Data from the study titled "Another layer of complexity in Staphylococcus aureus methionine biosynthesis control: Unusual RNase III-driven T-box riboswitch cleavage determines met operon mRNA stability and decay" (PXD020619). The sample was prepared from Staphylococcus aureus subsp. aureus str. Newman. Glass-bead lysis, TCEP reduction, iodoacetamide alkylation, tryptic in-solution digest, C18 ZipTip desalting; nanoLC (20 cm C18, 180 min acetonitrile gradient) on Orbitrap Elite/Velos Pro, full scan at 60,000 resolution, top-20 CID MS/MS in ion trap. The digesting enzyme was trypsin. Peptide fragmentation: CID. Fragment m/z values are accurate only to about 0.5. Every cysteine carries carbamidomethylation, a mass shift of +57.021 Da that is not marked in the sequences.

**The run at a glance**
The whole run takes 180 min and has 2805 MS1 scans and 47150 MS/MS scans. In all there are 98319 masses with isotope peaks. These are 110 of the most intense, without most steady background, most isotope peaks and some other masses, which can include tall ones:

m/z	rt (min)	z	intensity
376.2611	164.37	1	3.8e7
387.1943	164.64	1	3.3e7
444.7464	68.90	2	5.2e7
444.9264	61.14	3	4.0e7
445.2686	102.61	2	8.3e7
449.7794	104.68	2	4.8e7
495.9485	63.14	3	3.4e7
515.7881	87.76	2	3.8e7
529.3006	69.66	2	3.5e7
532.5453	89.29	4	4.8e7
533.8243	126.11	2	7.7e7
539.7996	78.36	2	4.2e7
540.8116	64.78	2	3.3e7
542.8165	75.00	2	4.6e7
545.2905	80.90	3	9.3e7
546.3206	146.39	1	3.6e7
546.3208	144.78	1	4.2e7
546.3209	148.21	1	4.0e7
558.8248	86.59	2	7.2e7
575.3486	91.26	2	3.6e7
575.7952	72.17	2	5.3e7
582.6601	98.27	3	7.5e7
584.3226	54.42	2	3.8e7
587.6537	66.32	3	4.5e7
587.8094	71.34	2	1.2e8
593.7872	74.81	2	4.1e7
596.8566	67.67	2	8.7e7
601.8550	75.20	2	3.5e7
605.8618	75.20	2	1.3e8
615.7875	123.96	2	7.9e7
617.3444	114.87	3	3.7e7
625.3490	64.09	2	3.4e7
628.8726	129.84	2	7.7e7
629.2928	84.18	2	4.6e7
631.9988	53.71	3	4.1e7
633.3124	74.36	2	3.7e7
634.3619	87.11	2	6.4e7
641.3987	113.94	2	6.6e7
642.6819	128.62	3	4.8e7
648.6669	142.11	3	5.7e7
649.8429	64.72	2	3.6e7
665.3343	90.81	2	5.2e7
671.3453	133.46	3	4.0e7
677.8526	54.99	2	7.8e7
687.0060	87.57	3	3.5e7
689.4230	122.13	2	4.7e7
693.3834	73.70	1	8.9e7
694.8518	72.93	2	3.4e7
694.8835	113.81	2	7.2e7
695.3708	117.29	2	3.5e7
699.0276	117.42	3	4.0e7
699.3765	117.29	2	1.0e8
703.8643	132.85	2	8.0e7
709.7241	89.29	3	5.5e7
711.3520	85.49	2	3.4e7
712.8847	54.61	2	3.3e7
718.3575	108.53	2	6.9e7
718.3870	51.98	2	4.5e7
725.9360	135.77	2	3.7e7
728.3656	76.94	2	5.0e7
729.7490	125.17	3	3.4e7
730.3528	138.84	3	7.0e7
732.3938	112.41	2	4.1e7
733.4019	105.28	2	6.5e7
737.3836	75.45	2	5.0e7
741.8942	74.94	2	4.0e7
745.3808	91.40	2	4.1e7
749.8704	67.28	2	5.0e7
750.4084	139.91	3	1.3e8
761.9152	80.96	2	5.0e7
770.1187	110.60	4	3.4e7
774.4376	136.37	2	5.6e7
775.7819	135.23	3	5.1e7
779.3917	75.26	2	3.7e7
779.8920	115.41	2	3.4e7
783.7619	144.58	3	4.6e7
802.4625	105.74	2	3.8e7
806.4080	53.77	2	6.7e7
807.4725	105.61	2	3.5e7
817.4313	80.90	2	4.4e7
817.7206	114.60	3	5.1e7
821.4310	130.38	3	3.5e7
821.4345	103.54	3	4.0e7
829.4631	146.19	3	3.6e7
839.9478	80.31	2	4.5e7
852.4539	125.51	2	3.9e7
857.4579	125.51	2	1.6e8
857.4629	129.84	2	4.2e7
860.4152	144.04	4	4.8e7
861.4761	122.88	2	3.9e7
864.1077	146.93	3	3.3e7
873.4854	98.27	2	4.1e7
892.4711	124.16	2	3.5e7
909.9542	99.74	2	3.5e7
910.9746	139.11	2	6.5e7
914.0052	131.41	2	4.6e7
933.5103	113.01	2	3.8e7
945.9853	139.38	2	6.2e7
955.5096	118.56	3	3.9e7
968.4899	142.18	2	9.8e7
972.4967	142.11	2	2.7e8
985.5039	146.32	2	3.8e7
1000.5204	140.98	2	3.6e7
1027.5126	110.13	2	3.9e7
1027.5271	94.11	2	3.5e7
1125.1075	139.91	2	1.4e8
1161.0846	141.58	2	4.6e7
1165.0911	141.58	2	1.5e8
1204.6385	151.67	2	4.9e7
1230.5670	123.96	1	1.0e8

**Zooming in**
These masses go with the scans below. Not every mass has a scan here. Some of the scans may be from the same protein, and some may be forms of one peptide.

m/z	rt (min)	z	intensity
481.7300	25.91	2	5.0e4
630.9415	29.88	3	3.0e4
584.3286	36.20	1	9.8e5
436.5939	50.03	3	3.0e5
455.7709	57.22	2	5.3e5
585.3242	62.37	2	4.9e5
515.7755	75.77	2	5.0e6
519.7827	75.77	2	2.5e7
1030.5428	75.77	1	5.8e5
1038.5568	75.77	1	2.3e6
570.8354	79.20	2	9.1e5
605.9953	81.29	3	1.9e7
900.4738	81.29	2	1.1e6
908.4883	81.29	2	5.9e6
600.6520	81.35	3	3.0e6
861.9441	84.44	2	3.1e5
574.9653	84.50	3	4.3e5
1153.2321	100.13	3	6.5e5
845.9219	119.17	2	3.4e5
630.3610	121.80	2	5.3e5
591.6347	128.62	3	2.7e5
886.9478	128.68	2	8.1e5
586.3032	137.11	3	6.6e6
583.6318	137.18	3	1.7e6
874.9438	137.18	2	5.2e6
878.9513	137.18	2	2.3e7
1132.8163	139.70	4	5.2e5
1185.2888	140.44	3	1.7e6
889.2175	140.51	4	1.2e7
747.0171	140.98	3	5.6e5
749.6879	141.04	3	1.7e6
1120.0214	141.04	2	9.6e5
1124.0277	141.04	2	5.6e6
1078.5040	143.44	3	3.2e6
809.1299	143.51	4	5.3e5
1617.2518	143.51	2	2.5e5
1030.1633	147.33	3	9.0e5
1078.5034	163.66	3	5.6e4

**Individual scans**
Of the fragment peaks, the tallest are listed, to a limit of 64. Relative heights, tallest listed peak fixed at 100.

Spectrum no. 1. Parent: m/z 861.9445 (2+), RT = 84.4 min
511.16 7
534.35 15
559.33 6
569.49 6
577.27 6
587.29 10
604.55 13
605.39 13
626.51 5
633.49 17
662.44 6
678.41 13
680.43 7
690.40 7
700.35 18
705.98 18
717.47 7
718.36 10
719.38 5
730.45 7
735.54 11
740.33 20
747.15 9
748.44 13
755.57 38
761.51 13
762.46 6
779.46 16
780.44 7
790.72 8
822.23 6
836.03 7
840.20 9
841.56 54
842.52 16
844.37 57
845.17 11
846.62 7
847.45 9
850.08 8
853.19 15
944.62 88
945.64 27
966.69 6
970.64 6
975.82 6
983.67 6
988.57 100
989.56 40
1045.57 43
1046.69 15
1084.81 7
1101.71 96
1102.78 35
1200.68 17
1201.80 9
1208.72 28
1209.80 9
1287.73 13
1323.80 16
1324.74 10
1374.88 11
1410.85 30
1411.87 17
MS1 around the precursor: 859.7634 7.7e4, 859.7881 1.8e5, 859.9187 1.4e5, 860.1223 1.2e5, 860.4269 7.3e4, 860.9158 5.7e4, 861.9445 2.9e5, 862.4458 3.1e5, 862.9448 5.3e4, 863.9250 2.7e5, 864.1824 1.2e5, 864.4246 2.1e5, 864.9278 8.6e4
Annotated peaks: y(4) = 534.35, y(5) = 633.49, y(6) = 748.44, y(7) = 847.45, y(8) = 944.62, y(9) = 1045.57, y(10) = 1208.72, y(11) = 1323.80, y(11)^2 = 662.44, y(12) = 1410.85, y(12)^2 = 705.98, y(13)^2 = 755.57, b(7) = 678.41, b(8) = 779.46, y(6)-H2O = 730.45, b(8)-H2O = 761.51, parent-H2O^2 = 853.19, b(8) isotope = 780.44, y(8) isotope = 945.64, y(9) isotope = 1046.69, y(10) isotope = 1209.80, y(11) isotope = 1324.74, y(12) isotope = 1411.87
Peptide candidates:
#1 AAAVSDYTPVDVLEHK[+8.0142] | 99%

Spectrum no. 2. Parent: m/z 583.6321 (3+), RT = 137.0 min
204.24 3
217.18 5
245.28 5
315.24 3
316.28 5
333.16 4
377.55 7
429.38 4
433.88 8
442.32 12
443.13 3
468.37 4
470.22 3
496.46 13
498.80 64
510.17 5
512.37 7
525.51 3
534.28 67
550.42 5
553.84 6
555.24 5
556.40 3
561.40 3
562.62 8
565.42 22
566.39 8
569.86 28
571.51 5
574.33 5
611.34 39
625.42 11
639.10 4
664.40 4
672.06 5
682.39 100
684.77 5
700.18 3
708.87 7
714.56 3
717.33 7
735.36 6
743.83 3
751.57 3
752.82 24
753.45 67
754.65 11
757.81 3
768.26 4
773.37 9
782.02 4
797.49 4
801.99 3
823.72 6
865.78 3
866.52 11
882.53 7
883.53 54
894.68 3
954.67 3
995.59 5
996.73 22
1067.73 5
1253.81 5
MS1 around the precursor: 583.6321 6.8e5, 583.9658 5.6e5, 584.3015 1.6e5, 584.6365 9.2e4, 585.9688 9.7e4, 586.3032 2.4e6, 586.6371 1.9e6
Annotated peaks: y(2) = 204.24, y(4) = 496.46, y(5) = 611.34, y(6) = 682.39, y(7) = 753.45, y(8) = 866.52, y(9) = 995.59, y(10)^2 = 562.62, y(14)^2 = 752.82, b(2) = 245.28, b(5) = 512.37, b(6) = 625.42, b(8) = 883.53, b(8)^2 = 442.32, b(9) = 996.73, b(10) = 1067.73, b(10)^2 = 534.28, b(11)^2 = 569.86, b(12) = 1253.81, b(14)^2 = 773.37, b(15)^2 = 801.99, y(3)-H2O = 315.24, y(6)-H2O = 664.40, a(2) = 217.18
Peptide candidates:
#1 MIAPVLEELAADYEGK | 99%

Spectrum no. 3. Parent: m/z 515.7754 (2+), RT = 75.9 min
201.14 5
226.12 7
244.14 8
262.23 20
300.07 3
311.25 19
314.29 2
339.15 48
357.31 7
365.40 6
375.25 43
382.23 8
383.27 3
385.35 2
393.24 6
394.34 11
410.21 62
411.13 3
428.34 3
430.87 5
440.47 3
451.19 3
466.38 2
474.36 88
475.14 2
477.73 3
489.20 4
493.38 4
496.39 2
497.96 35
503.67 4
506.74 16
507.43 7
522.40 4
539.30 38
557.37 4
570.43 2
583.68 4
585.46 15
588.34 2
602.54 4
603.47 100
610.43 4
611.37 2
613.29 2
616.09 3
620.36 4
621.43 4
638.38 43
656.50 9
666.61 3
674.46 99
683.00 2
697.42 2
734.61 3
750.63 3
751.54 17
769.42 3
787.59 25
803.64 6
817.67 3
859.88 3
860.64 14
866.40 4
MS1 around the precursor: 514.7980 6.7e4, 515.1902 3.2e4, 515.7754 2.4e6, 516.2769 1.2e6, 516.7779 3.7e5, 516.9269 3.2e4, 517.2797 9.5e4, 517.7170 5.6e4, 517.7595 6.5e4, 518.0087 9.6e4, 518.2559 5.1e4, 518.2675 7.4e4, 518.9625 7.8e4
Annotated peaks: y(2) = 262.23, y(3) = 375.25, y(4) = 474.36, y(5) = 603.47, y(6) = 674.46, y(7) = 787.59, y(7)^2 = 394.34, b(2) = 244.14, b(4) = 428.34, b(5) = 557.37, b(6) = 656.50, y(5)-H2O = 585.46, b(2)-H2O = 226.12, b(3)-H2O = 339.15, b(4)-H2O = 410.21, b(5)-H2O = 539.30, b(6)-H2O = 638.38, b(7)-H2O = 751.54, parent-H2O^2 = 506.74
Peptide candidates:
#1 ENLAEVLDK | 99%

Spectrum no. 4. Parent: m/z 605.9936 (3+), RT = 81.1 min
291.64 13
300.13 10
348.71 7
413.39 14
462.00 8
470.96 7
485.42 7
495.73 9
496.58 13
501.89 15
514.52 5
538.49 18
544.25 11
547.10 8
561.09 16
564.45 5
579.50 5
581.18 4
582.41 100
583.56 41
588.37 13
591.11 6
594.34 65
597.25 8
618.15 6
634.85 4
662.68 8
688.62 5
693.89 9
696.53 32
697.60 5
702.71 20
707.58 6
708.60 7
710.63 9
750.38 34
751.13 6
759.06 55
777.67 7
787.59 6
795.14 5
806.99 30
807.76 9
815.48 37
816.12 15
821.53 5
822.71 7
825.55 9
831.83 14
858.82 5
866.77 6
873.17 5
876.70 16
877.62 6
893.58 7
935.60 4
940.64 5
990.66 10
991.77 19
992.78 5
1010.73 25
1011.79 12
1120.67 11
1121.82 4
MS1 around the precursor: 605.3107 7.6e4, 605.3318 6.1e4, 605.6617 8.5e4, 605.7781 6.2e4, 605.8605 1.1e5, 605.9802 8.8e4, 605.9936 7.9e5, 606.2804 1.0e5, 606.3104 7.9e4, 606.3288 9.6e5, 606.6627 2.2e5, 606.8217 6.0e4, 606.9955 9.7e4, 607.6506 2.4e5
Annotated peaks: y(5) = 485.42, y(6) = 582.41, y(7) = 696.53, y(8) = 825.55, y(9) = 940.64, y(9)^2 = 470.96, y(13)^2 = 702.71, y(14)^2 = 759.06, y(15)^2 = 815.48, y(15)^3 = 544.25, y(16)^2 = 873.17, b(6) = 662.68, b(7) = 777.67, b(8) = 876.70, b(9) = 991.77, b(9)^2 = 496.58, b(10) = 1120.67, b(10)^2 = 561.09, b(11)^2 = 618.15, b(16)^2 = 831.83, y(6)-H2O = 564.45, y(9)-H2O^2 = 462.00, b(4) or y(8)^2 = 413.39, y(6) isotope = 583.56, y(7) isotope = 697.60, b(8) isotope = 877.62, b(9) isotope = 992.78, b(10) isotope = 1121.82
Peptide candidates:
#1 ADILK[+8.0142]LDVDENPSTAAK[+8.0142] | 99%

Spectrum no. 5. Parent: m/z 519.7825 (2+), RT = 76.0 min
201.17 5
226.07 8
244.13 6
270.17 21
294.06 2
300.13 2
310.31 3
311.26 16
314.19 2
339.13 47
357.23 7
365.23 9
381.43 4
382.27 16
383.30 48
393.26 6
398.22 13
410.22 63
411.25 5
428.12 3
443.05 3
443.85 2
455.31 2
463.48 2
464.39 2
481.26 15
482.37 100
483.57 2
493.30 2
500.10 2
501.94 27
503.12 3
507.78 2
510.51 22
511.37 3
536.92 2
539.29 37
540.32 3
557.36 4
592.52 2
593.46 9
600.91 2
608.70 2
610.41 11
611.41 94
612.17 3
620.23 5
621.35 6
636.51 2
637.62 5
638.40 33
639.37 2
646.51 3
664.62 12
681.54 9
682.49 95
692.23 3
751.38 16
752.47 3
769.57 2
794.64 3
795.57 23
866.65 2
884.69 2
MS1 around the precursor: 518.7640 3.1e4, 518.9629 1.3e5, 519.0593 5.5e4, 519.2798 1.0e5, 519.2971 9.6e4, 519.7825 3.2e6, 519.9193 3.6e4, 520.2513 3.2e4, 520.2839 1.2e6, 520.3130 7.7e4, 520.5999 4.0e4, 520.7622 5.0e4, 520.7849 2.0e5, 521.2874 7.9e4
Compared with scan 3, this peptide measures about 8.01 Da heavier. Recurring here: that scan's b(2), b(4) and b(5). Moved by the same mass: that scan's y(2) to 270.17, y(3) to 383.30, y(4) to 482.37, y(5) to 611.41, y(6) to 682.49.
Annotated peaks: y(2) = 270.17, y(3) = 383.30, y(4) = 482.37, y(5) = 611.41, y(6) = 682.49, y(7) = 795.57, y(7)^2 = 398.22, b(2) = 244.13, b(3) = 357.23, b(4) = 428.12, b(5) = 557.36, y(3)-H2O = 365.23, y(4)-H2O = 464.39, y(5)-H2O = 593.46, b(2)-H2O = 226.07, b(3)-H2O = 339.13, b(4)-H2O = 410.22, b(5)-H2O = 539.29, b(6)-H2O = 638.40, b(7)-H2O = 751.38
Peptide candidates:
#1 ENLAEVLDK[+8.0142] | 99%

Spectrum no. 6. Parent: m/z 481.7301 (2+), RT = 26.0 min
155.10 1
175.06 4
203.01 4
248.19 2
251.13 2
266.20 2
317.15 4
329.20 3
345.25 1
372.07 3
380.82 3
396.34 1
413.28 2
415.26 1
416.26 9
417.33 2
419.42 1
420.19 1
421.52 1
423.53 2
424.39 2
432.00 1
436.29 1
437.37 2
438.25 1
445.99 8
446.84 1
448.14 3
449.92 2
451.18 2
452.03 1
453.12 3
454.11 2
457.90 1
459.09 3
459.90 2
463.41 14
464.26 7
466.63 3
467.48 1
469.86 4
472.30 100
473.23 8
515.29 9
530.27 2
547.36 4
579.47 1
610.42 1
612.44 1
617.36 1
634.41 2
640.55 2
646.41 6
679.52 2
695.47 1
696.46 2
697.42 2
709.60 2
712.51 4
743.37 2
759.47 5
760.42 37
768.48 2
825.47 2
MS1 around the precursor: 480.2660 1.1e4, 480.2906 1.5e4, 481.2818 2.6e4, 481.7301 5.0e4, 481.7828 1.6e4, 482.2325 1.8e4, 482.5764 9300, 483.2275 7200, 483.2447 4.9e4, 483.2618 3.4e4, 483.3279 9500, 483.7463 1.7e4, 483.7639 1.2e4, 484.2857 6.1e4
Annotated peaks: y(3) = 329.20, y(4) = 416.26, y(5) = 515.29, y(6) = 646.41, y(7) = 760.42, y(7)^2 = 380.82, y(8)^2 = 445.99, b(2) = 203.01, b(3) = 317.15, b(4) = 448.14, b(5) = 547.36, b(6) = 634.41, y(7)-NH3 = 743.37, b(5)-NH3 = 530.27, a(2) = 175.06, parent-H2O^2 = 472.30, y(4) isotope = 417.33
Peptide candidates:
#1 AMNMVSSSK[+8.0142] | 99%

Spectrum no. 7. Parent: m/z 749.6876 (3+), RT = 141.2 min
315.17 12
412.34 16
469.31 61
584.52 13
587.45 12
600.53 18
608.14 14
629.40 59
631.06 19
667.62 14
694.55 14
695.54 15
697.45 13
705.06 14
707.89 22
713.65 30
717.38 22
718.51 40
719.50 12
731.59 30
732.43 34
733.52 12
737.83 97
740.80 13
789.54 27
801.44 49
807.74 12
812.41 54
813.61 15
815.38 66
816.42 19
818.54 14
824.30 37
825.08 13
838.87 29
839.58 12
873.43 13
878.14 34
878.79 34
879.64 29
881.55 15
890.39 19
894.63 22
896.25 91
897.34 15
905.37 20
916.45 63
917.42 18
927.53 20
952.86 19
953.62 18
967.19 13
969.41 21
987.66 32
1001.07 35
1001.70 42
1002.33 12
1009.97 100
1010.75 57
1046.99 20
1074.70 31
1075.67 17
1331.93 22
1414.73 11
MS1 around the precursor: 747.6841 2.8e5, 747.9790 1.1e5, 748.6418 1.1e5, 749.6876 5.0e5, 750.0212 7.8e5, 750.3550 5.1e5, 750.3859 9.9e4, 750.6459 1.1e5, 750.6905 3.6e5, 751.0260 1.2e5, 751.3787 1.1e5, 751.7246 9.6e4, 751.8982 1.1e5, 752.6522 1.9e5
Annotated peaks: y(2) = 315.17, y(3) = 412.34, y(4) = 469.31, y(5) = 629.40, y(6) = 815.38, y(7) = 916.45, y(8) = 987.66, y(9)^2 = 587.45, y(11)^2 = 718.51, y(13)^2 = 824.30, y(17)^2 = 1009.97, b(6) = 600.53, b(7) = 713.65, b(8) = 812.41, b(9) = 927.53, b(11)^2 = 631.06, b(12) = 1331.93, b(15)^2 = 890.39, b(18)^2 = 1046.99, b(7)-H2O = 695.54, y(18)^2 or b(10) = 1074.70, b(8) isotope = 813.61, y(6) isotope = 816.42, y(7) isotope = 917.42
Peptide candidates:
#1 VESGVQLVDFWATWCGPCK[+8.0142] | 99%

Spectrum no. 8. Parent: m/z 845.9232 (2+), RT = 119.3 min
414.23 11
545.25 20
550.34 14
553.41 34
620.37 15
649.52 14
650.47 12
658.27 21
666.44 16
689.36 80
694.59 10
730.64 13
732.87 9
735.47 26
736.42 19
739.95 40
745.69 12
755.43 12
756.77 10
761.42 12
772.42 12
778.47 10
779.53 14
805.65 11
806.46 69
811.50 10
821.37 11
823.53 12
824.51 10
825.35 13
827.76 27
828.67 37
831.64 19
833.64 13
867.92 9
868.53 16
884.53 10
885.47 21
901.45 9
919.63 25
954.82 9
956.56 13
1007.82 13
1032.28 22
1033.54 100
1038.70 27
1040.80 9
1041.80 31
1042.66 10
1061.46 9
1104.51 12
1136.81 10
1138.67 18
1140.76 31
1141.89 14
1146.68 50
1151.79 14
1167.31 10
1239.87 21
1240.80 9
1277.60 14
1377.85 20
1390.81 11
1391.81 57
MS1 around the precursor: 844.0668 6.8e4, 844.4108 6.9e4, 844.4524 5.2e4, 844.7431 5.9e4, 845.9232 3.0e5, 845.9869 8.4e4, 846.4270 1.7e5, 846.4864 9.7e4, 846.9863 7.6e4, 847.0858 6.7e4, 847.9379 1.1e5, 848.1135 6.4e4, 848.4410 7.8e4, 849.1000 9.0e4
Annotated peaks: y(5) = 620.37, y(6) = 735.47, y(7) = 806.46, y(8) = 919.63, y(9) = 1033.54, y(10) = 1146.68, y(11) = 1277.60, y(12) = 1391.81, b(3) = 414.23, b(4) = 545.25, b(5) = 658.27, b(6) = 772.42, b(7) = 885.47, b(8) = 956.56, b(6)-NH3 = 755.43, b(7)-NH3 = 868.53
Peptide candidates:
#1 WINMINIADYTNSK[+8.0142] | 99%

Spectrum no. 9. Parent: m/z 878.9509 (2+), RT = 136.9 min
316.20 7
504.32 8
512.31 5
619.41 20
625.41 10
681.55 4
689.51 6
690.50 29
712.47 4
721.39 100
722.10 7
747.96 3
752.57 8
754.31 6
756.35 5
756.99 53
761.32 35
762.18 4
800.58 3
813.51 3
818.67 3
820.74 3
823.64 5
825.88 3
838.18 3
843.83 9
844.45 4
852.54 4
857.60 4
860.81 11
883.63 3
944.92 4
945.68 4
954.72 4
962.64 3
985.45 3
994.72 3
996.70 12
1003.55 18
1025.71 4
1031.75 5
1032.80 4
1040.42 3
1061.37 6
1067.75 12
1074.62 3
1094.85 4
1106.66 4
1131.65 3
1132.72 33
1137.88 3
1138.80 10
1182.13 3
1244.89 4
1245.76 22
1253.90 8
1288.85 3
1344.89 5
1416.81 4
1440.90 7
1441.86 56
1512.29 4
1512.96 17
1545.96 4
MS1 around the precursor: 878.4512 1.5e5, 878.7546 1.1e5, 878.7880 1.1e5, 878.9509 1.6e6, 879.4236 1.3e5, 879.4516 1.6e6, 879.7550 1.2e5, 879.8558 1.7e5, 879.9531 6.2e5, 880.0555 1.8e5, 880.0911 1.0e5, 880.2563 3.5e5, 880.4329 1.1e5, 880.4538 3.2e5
Against scan 2, this peptide measures about 8.01 Da heavier. The peaks in common include scan 2's b(5), b(6), b(8), b(9), b(10) and b(12). Shifted by that mass: scan 2's y(4) to 504.32, y(5) to 619.41, y(6) to 690.50, y(7) to 761.32, y(9) to 1003.55.
Annotated peaks: y(4) = 504.32, y(5) = 619.41, y(6) = 690.50, y(7) = 761.32, y(9) = 1003.55, y(10) = 1132.72, y(11) = 1245.76, y(12) = 1344.89, y(13) = 1441.86, y(13)^2 = 721.39, y(14) = 1512.96, y(14)^2 = 756.99, b(3) = 316.20, b(5) = 512.31, b(6) = 625.41, b(8) = 883.63, b(9) = 996.70, b(10) = 1067.75, b(11) = 1138.80, b(12) = 1253.90, b(13) = 1416.81, b(14) = 1545.96, y(8)-NH3 = 857.60, y(7) isotope = 762.18
Peptide candidates:
#1 MIAPVLEELAADYEGK[+8.0142] | 99%

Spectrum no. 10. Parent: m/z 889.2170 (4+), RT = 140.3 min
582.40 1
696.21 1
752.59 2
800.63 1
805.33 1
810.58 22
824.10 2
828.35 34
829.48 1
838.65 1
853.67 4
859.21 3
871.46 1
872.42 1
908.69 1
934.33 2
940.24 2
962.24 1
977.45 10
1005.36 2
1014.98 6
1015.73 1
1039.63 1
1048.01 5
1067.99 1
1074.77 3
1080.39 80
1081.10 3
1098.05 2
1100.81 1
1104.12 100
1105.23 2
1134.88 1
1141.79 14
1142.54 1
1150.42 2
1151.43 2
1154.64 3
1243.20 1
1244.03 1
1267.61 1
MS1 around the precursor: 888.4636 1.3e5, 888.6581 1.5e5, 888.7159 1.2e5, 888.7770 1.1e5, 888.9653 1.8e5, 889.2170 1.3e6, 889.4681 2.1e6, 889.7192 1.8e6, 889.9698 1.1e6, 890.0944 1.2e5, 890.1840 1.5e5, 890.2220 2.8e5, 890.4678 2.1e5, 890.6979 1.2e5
Annotated peaks: y(11) = 1154.64, y(19)^2 = 1005.36, y(24)^3 = 853.67, y(27)^3 = 977.45, y(28)^3 = 1014.98, y(29)^3 = 1048.01, y(30)^3 = 1080.39, y(31)^3 = 1104.12, y(32)^3 = 1141.79
Peptide candidates:
#1 MIAPVLEELAADYEGK[+8.0142]ADILK[+8.0142]LDVDENPSTAAK[+8.0142] | 99%

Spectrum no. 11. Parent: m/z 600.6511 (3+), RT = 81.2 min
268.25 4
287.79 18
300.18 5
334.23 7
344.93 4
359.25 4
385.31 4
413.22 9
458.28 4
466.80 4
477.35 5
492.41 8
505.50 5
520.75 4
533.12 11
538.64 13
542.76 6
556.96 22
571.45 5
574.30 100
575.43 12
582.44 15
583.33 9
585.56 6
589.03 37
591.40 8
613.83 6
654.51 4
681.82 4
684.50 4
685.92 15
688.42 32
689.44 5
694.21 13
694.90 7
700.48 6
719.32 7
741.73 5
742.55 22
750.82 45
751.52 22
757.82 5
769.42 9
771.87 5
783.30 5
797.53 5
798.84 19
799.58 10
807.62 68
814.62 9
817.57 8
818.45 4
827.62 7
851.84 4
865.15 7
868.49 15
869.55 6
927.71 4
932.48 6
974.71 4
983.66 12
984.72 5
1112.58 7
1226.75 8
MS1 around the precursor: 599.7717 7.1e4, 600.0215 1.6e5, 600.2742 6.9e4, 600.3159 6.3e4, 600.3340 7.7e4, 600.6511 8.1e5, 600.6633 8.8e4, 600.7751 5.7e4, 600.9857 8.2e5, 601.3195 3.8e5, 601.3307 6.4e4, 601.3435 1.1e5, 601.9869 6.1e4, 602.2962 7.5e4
Compared with scan 4, the neutral mass is about 16.03 Da lighter. Moved by the same mass, divided by the ion's charge: that scan's y(13)^2 to 694.21, y(14)^2 to 750.82, y(15)^2 to 807.62, y(15)^3 to 538.64, y(16)^2 to 865.15.
Annotated peaks: y(5) = 477.35, y(6) = 574.30, y(6)^2 = 287.79, y(7) = 688.42, y(9) = 932.48, y(9)^2 = 466.80, y(13)^2 = 694.21, y(14)^2 = 750.82, y(15)^2 = 807.62, y(15)^3 = 538.64, y(16)^2 = 865.15, b(3) = 300.18, b(4) = 413.22, b(6) = 654.51, b(7) = 769.42, b(8) = 868.49, b(9) = 983.66, b(9)^2 = 492.41, b(10) = 1112.58, b(10)^2 = 556.96, b(11) = 1226.75, b(11)^2 = 613.83, b(16)^2 = 827.62, y(6) isotope = 575.43, y(7) isotope = 689.44, b(8) isotope = 869.55, b(9) isotope = 984.72
Peptide candidates:
#1 ADILKLDVDENPSTAAK | 99%

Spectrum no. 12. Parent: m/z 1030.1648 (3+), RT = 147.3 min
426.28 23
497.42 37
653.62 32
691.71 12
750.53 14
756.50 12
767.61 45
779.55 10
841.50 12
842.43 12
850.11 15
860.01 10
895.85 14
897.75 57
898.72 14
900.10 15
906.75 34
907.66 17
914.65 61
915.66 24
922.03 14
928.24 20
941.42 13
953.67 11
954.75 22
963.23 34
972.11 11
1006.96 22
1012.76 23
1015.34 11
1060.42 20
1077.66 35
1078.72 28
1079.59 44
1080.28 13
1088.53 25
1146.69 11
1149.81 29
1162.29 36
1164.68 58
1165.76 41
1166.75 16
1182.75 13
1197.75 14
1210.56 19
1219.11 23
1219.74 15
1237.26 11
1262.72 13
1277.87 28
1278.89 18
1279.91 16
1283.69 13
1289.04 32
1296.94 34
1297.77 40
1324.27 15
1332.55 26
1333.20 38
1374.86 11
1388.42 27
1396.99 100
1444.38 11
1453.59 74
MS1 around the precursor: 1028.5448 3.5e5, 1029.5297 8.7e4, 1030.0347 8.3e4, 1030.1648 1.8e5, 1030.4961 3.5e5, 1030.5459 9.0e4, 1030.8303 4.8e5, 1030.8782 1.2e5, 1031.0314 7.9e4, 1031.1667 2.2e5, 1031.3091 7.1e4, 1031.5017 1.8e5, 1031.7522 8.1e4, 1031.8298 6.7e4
Annotated peaks: y(4) = 497.42, y(6) = 653.62, y(7) = 767.61, y(8) = 914.65, y(9) = 1077.66, y(10) = 1164.68, y(11) = 1277.87, b(14)^2 = 691.71, b(18)^2 = 906.75, b(19)^2 = 963.23, b(25)^2 = 1296.94, b(26)^2 = 1332.55, y(10)-H2O = 1146.69, y(3) or a(5) = 426.28, y(7)-NH3 or b(8)-H2O = 750.53, y(8) isotope = 915.66, y(9) isotope = 1078.72, y(10) isotope = 1165.76, y(11) isotope = 1278.89
Peptide candidates:
#1 SAHASENADEALNALDAMISYFNGVAQLR[+10.0083] | 90%

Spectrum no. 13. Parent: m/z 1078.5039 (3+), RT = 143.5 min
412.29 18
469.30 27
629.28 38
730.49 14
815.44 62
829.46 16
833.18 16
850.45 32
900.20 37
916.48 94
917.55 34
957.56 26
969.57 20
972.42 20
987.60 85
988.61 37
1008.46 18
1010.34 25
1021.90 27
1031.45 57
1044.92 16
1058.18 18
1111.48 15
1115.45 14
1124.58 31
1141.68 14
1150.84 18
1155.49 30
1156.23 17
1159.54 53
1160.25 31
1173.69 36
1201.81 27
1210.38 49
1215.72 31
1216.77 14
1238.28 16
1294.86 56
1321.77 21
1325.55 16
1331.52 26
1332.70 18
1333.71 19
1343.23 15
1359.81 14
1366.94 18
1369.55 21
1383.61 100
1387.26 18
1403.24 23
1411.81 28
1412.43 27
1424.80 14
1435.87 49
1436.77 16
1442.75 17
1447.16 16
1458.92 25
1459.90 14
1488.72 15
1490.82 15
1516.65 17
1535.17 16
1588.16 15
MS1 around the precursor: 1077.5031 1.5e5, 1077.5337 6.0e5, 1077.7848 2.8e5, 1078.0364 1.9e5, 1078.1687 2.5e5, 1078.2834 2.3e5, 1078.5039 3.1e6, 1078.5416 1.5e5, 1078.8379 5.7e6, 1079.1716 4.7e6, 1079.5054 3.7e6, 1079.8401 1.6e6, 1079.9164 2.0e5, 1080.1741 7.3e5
Against scan 7, this peptide measures about 986.45 Da heavier. Recurring here: scan 7's y(3), y(4), y(5), y(6), y(7) and y(17)^2. Moved by the same mass, divided by the ion's charge: scan 7's b(15)^2 to 1383.61 (b(24)^2 here).
Annotated peaks: y(3) = 412.29, y(4) = 469.30, y(5) = 629.28, y(6) = 815.44, y(7) = 916.48, y(9) = 1173.69, y(11) = 1435.87, y(17)^2 = 1010.34, y(23)^2 = 1366.94, b(11) = 1215.72, b(13) = 1359.81, b(14) = 1458.92, b(16)^2 = 850.45, b(17)^2 = 900.20, b(19)^2 = 1031.45, b(21)^2 = 1159.54, b(22)^2 = 1210.38, b(24)^2 = 1383.61, b(25)^2 = 1411.81, b(21)-H2O^2 = 1150.84, b(18)^2 or y(16)-H2O^2 = 957.56, b(9)-H2O or y(8)-H2O = 969.57, y(8) or b(9) = 987.60, y(7) isotope = 917.55, b(11) isotope = 1216.77, y(11) isotope = 1436.77
Peptide candidates:
#1 VTDADFDSK[+8.0142]VESGVQLVDFWATWCGPCK[+8.0142] | 99%

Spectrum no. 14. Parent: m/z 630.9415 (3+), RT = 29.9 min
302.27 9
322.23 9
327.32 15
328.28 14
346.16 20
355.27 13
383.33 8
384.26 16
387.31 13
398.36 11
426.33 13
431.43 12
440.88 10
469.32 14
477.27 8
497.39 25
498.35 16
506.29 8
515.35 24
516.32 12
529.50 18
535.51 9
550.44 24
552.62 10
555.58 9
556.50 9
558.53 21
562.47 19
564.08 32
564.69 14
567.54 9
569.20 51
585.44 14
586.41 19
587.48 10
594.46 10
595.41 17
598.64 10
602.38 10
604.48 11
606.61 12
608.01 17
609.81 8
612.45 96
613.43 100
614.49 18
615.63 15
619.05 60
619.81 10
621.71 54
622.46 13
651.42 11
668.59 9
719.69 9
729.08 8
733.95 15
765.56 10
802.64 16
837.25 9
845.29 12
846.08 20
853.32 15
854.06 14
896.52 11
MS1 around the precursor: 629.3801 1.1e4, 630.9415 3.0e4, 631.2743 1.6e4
Annotated peaks: y(2) = 322.23, y(4) = 550.44, y(5) = 651.42, y(6) = 765.56, y(6)^2 = 383.33, y(12)^2 = 733.95, y(13)^2 = 802.64, y(14)^2 = 846.08, b(8) = 896.52, b(9)^2 = 506.29, b(10)^2 = 564.08, b(13)^2 = 729.08, b(15)^2 = 854.06
Peptide candidates:
#1 AESHLENDDDNTDIHR[+10.0083] | 99%

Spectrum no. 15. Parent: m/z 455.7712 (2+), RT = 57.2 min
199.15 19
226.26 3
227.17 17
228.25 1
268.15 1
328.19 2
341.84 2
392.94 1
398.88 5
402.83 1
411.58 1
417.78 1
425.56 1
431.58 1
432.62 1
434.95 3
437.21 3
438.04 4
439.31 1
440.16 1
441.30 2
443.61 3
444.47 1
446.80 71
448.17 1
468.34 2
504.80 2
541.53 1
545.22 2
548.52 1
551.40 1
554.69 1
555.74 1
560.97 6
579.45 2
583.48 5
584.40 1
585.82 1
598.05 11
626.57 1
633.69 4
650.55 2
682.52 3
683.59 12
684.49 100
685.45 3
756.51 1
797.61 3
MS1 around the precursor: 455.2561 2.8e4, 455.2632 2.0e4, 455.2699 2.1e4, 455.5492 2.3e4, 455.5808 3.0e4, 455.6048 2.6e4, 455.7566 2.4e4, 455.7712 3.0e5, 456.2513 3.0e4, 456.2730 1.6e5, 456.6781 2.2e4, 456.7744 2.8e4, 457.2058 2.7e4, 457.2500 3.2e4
Annotated peaks: y(2) = 226.26, y(4) = 468.34, y(5) = 583.48, y(6) = 684.49, y(7) = 797.61, b(2) = 227.17, b(3) = 328.19, a(2) = 199.15, parent-H2O^2 = 446.80, y(5) isotope = 584.40
Peptide candidates:
#1 LITDIEAK[+8.0142] | 99%

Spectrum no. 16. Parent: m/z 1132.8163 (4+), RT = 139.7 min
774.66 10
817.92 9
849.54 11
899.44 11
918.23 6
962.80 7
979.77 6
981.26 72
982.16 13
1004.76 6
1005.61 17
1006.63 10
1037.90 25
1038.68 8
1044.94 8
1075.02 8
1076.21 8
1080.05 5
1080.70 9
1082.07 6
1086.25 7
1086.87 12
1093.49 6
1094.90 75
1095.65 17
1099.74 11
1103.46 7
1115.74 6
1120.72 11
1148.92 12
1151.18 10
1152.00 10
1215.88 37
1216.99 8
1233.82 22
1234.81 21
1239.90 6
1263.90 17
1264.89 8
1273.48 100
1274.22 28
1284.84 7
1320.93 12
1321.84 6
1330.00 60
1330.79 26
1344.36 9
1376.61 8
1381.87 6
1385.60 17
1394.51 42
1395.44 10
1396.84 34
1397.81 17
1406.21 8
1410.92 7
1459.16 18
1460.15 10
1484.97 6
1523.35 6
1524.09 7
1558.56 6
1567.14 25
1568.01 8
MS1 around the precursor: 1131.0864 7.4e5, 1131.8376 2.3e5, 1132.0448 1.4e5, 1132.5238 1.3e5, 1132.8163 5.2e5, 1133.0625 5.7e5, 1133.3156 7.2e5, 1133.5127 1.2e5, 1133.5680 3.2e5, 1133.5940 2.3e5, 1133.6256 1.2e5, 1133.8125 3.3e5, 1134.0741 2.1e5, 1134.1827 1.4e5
Annotated peaks: y(7) = 849.54, y(8) = 962.80, y(12) = 1410.92, y(13)^2 = 774.66, y(16)^2 = 981.26, y(17)^2 = 1037.90, y(19)^2 = 1151.18, y(20)^2 = 1215.88, y(21)^2 = 1273.48, y(22)^2 = 1330.00, y(23)^2 = 1394.51, y(24)^2 = 1459.16, y(25)^2 = 1523.35, y(26)^2 = 1567.14, y(34)^3 = 1344.36, b(10) = 1005.61, b(11) = 1120.72, b(12) = 1233.82, b(13) = 1396.84, b(23)^2 = 1284.84, b(28)^3 or y(18)^2 = 1094.90, b(10) isotope = 1006.63, b(12) isotope = 1234.81, b(13) isotope = 1397.81
Peptide candidates:
#1 SVQALANHAIDLYSEEEIDELNIYYSHYVSVLENK[+8.0142]PTSR[+10.0083] | 99%

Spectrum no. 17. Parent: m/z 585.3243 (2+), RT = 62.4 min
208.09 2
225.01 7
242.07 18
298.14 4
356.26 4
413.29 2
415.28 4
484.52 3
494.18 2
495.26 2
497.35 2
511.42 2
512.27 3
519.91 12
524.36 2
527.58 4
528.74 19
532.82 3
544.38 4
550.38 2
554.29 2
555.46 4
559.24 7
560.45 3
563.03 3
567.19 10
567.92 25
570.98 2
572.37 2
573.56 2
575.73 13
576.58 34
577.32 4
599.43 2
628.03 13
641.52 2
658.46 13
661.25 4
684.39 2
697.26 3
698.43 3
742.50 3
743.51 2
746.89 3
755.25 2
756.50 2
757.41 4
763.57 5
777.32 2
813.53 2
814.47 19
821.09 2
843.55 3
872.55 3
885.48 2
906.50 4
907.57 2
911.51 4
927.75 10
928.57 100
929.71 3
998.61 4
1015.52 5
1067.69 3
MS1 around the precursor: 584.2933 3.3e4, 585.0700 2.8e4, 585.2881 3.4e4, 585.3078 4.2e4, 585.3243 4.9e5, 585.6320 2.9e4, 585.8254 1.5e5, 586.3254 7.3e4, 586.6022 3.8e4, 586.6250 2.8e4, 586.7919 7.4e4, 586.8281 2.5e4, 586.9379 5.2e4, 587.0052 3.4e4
Annotated peaks: y(3) = 415.28, y(4) = 544.38, y(5) = 658.46, y(6) = 757.41, y(7) = 814.47, y(8) = 928.57, y(9)^2 = 528.74, b(2) = 242.07, b(3) = 356.26, b(4) = 413.29, b(5) = 512.27, b(9) = 1015.52, y(8)-NH3 = 911.51, y(9)-H2O^2 = 519.91, b(8)-NH3 = 885.48, b(9)-NH3 = 998.61, parent-H2O^2 = 576.58, y(8) isotope = 929.71
Peptide candidates:
#1 IQNGVNEFIK[+8.0142] | 99%

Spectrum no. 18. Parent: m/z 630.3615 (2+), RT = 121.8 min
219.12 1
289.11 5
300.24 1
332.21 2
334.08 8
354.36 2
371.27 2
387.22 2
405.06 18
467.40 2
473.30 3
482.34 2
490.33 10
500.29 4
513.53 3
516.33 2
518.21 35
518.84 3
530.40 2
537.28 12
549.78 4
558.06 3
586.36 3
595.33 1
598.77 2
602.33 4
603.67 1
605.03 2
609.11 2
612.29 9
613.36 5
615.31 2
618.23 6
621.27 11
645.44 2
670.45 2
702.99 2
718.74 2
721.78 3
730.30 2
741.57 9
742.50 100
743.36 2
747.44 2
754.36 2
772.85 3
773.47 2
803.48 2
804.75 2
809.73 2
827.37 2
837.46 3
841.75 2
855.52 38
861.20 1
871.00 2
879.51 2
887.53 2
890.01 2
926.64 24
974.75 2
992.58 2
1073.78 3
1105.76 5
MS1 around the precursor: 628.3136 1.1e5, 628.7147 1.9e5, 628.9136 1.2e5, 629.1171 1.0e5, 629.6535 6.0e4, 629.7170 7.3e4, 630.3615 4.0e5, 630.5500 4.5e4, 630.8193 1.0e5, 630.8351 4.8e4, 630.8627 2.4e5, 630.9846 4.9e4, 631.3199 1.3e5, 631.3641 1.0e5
Annotated peaks: y(6) = 742.50, y(7) = 855.52, y(8) = 926.64, y(9) = 1073.78, y(9)^2 = 537.28, b(3) = 334.08, b(4) = 405.06, b(5) = 518.21, b(6) = 615.31, b(9) = 992.58, b(10) = 1105.76, y(7)-H2O = 837.46, b(4)-H2O = 387.22, b(5)-H2O = 500.29, a(5) = 490.33, parent-H2O^2 = 621.27, y(6) isotope = 743.36
Peptide candidates:
#1 DAFALPYTIIK[+8.0142] | 99%

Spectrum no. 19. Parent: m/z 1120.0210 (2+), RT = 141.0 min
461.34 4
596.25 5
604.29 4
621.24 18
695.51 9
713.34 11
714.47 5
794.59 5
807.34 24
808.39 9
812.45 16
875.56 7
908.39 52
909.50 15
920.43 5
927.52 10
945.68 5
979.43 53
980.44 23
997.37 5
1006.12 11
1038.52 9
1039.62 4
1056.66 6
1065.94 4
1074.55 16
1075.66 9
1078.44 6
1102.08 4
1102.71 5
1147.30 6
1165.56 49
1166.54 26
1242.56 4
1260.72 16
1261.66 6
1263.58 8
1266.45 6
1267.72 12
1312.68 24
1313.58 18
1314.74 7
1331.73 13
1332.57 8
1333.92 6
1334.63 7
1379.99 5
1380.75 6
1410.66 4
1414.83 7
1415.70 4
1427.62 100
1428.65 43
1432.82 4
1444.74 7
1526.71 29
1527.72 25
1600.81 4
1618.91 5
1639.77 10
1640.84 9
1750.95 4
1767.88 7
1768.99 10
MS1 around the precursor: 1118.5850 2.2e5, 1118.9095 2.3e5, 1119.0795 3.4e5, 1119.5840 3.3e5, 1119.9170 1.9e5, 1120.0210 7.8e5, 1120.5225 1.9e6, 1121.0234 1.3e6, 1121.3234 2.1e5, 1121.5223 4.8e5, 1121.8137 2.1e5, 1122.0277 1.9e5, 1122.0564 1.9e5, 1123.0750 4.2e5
Relative to scan 7, this peptide measures about 8.01 Da lighter. Recurring here: scan 7's b(7), b(8), b(9) and b(12). Shifted by that mass: that scan's y(4) to 461.34, y(5) to 621.24, y(6) to 807.34, y(7) to 908.39, y(8) to 979.43.
Annotated peaks: y(4) = 461.34, y(5) = 621.24, y(6) = 807.34, y(7) = 908.39, y(8) = 979.43, y(9) = 1165.56, y(10) = 1312.68, y(11) = 1427.62, y(12) = 1526.71, y(13) = 1639.77, y(14) = 1767.88, y(17)^2 = 1006.12, b(7) = 713.34, b(8) = 812.45, b(9) = 927.52, b(10) = 1074.55, b(11) = 1260.72, b(12) = 1331.73, b(13) = 1432.82, b(14) = 1618.91, y(5)-NH3 = 604.29, y(11)-NH3 = 1410.66, y(14)-H2O^2 = 875.56, b(7)-H2O = 695.51, b(8)-H2O = 794.59, b(10)-H2O = 1056.66, b(11)-H2O = 1242.56, b(13)-H2O = 1414.83, b(14)-H2O = 1600.81, y(6) isotope = 808.39, y(8) isotope = 980.44, b(10) isotope = 1075.66, y(9) isotope = 1166.54, b(11) isotope = 1261.66, y(10) isotope = 1313.58, b(12) isotope = 1332.57, y(11) isotope = 1428.65, y(12) isotope = 1527.72, y(13) isotope = 1640.84
Peptide candidates:
#1 VESGVQLVDFWATWCGPCK | 99%

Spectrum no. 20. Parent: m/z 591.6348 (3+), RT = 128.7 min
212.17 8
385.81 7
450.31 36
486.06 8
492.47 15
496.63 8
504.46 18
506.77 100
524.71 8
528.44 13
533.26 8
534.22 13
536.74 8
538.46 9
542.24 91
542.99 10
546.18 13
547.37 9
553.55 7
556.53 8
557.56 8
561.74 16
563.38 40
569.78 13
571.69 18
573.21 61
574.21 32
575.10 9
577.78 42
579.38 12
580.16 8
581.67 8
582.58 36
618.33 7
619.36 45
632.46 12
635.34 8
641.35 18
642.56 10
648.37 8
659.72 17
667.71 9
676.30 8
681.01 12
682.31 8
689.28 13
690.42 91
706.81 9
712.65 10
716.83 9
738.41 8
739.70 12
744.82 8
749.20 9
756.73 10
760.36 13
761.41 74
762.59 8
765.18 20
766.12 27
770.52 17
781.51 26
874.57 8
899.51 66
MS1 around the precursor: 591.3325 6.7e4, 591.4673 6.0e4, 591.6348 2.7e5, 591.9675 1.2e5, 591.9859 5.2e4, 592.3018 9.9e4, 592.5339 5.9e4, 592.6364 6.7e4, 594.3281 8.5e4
Relative to scan 9, the neutral mass is about 16.00 Da heavier. Shared peaks include that scan's y(4), y(5), y(6) and y(7). Moved by the same mass: scan 9's b(5) to 528.44, b(8) to 899.51.
Annotated peaks: y(2) = 212.17, y(4) = 504.46, y(5) = 619.36, y(6) = 690.42, y(7) = 761.41, y(8) = 874.57, b(5) = 528.44, b(7) = 770.52, b(7)^2 = 385.81, b(8) = 899.51, b(8)^2 = 450.31, b(9)^2 = 506.77, b(10)^2 = 542.24, b(11)^2 = 577.78, b(12)^2 = 635.34, b(14)^2 = 781.51, y(7) isotope = 762.59
Peptide candidates:
#1 M[+15.9949]IAPVLEELAADYEGK[+8.0142] | 99%

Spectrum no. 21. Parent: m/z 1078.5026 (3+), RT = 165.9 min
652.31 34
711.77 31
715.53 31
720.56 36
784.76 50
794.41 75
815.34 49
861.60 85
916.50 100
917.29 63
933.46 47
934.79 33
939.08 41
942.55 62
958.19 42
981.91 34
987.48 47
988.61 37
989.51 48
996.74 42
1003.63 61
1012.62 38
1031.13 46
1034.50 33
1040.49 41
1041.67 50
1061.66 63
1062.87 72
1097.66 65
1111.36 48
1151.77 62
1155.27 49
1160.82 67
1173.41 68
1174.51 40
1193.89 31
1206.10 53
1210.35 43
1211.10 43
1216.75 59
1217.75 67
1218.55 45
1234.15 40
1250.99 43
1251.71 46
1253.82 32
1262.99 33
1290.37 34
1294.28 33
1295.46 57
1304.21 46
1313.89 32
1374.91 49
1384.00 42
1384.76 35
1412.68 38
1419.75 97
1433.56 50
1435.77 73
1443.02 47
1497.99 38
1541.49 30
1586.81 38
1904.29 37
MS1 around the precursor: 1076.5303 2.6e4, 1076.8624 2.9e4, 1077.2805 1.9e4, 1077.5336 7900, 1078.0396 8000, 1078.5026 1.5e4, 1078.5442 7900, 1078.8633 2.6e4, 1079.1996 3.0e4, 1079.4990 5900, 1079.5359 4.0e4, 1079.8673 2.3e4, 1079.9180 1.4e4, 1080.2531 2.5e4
The same precursor as scan 13, but 22 min later. The peaks in common include scan 13's b(19)^2, b(22)^2, y(6), y(7), y(9) and y(11).
Annotated peaks: y(6) = 815.34, y(7) = 916.50, y(9) = 1173.41, y(11) = 1435.77, b(15) = 1586.81, b(19)^2 = 1031.13, b(22)^2 = 1210.35, y(8) or b(9) = 987.48, y(9) isotope = 1174.51
Peptide candidates:
#1 VTDADFDSK[+8.0142]VESGVQLVDFWATWCGPCK[+8.0142] | 60%
#2 none of these | 40%

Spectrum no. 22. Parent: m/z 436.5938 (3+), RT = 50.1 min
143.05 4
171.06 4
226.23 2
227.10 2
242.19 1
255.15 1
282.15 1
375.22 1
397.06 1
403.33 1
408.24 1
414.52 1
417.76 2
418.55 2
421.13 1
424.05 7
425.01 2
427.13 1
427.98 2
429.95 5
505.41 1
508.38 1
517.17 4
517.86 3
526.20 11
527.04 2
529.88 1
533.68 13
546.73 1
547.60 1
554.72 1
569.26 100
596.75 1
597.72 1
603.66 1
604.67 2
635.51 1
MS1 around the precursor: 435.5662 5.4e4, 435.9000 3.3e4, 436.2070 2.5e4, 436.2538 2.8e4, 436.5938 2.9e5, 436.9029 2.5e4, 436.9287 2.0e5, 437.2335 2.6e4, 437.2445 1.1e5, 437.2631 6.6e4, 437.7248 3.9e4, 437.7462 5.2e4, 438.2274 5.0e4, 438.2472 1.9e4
Annotated peaks: y(10)^2 = 533.68, y(11)^2 = 569.26, b(2) = 171.06, a(2) = 143.05
Peptide candidates:
#1 GLAGAYSANVLK[+8.0142]K[+8.0142] | 50%
#2 none of these | 50%

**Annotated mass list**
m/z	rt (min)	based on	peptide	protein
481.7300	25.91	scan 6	AMNMVSSSK[+8.0142]	atpG
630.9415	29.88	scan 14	AESHLENDDDNTDIHR[+10.0083]	atpC
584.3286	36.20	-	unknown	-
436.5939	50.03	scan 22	GLAGAYSANVLK[+8.0142]K[+8.0142] (uncertain)	atpG, if the peptide is right
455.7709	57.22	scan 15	LITDIEAK[+8.0142]	atpG
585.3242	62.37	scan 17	IQNGVNEFIK[+8.0142]	Peptidase M20 domain-containing protein 2 (A0A0H3KI11)
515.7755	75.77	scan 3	ENLAEVLDK	trxA
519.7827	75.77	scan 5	ENLAEVLDK[+8.0142]	trxA
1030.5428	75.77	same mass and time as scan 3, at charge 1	ENLAEVLDK	trxA
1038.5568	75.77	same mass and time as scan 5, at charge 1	ENLAEVLDK[+8.0142]	trxA
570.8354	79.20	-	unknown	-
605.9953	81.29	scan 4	ADILK[+8.0142]LDVDENPSTAAK[+8.0142]	trxA
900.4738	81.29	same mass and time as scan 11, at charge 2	ADILKLDVDENPSTAAK	trxA
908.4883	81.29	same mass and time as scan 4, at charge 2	ADILK[+8.0142]LDVDENPSTAAK[+8.0142]	trxA
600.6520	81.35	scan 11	ADILKLDVDENPSTAAK	trxA
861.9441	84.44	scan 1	AAAVSDYTPVDVLEHK[+8.0142]	coaBC
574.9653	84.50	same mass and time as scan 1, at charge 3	AAAVSDYTPVDVLEHK[+8.0142]	coaBC
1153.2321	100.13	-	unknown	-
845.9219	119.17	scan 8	WINMINIADYTNSK[+8.0142]	Uncharacterized protein (A0A0H3K6U2)
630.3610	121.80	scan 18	DAFALPYTIIK[+8.0142]	Uncharacterized protein (A0A0H3K6U2)
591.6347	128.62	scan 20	M[+15.9949]IAPVLEELAADYEGK[+8.0142]	trxA
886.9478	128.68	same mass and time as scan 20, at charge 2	M[+15.9949]IAPVLEELAADYEGK[+8.0142]	trxA
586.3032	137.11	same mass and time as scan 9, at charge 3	MIAPVLEELAADYEGK[+8.0142]	trxA
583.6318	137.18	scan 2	MIAPVLEELAADYEGK	trxA
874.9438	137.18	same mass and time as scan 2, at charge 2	MIAPVLEELAADYEGK	trxA
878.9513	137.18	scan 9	MIAPVLEELAADYEGK[+8.0142]	trxA
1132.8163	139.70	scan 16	SVQALANHAIDLYSEEEIDELNIYYSHYVSVLENK[+8.0142]PTSR[+10.0083]	atpG
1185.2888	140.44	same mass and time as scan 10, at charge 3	MIAPVLEELAADYEGK[+8.0142]ADILK[+8.0142]LDVDENPSTAAK[+8.0142]	trxA
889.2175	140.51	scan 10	MIAPVLEELAADYEGK[+8.0142]ADILK[+8.0142]LDVDENPSTAAK[+8.0142]	trxA
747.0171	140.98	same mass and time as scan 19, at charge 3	VESGVQLVDFWATWCGPCK	trxA
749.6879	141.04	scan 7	VESGVQLVDFWATWCGPCK[+8.0142]	trxA
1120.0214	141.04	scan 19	VESGVQLVDFWATWCGPCK	trxA
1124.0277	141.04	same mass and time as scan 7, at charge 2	VESGVQLVDFWATWCGPCK[+8.0142]	trxA
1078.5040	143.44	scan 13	VTDADFDSK[+8.0142]VESGVQLVDFWATWCGPCK[+8.0142]	trxA
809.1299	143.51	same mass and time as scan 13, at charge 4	VTDADFDSK[+8.0142]VESGVQLVDFWATWCGPCK[+8.0142]	trxA
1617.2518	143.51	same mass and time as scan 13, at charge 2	VTDADFDSK[+8.0142]VESGVQLVDFWATWCGPCK[+8.0142]	trxA
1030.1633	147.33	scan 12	SAHASENADEALNALDAMISYFNGVAQLR[+10.0083]	Peptidase M20 domain-containing protein 2 (A0A0H3KI11)
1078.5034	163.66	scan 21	VTDADFDSK[+8.0142]VESGVQLVDFWATWCGPCK[+8.0142] (uncertain)	trxA, if the peptide is right

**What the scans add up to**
- Scans 2, 3, 4, 5, 7, 9, 10, 11, 13, 19 and 20: 6 peptides of Thioredoxin (trxA, P0A0K6). These scans cover residues 6-66 and 94-102 of its 104 residues. Scan 21 may belong here too.
- Scans 6, 15 and 16: 3 peptides of ATP synthase gamma chain (atpG, A6QIU8). These scans cover residues 23-31, 99-106 and 148-186 of its 288 residues. Scan 22 may belong here too.
- Scans 8 and 18: 2 peptides of Uncharacterized protein (NWMN_0314, A0A0H3K6U2). These scans cover residues 12-22 and 185-198 of its 275 residues.
- Scans 12 and 17: 2 peptides of Peptidase M20 domain-containing protein 2 (NWMN_2037, A0A0H3KI11). These scans cover residues 181-209 and 277-286 of its 394 residues.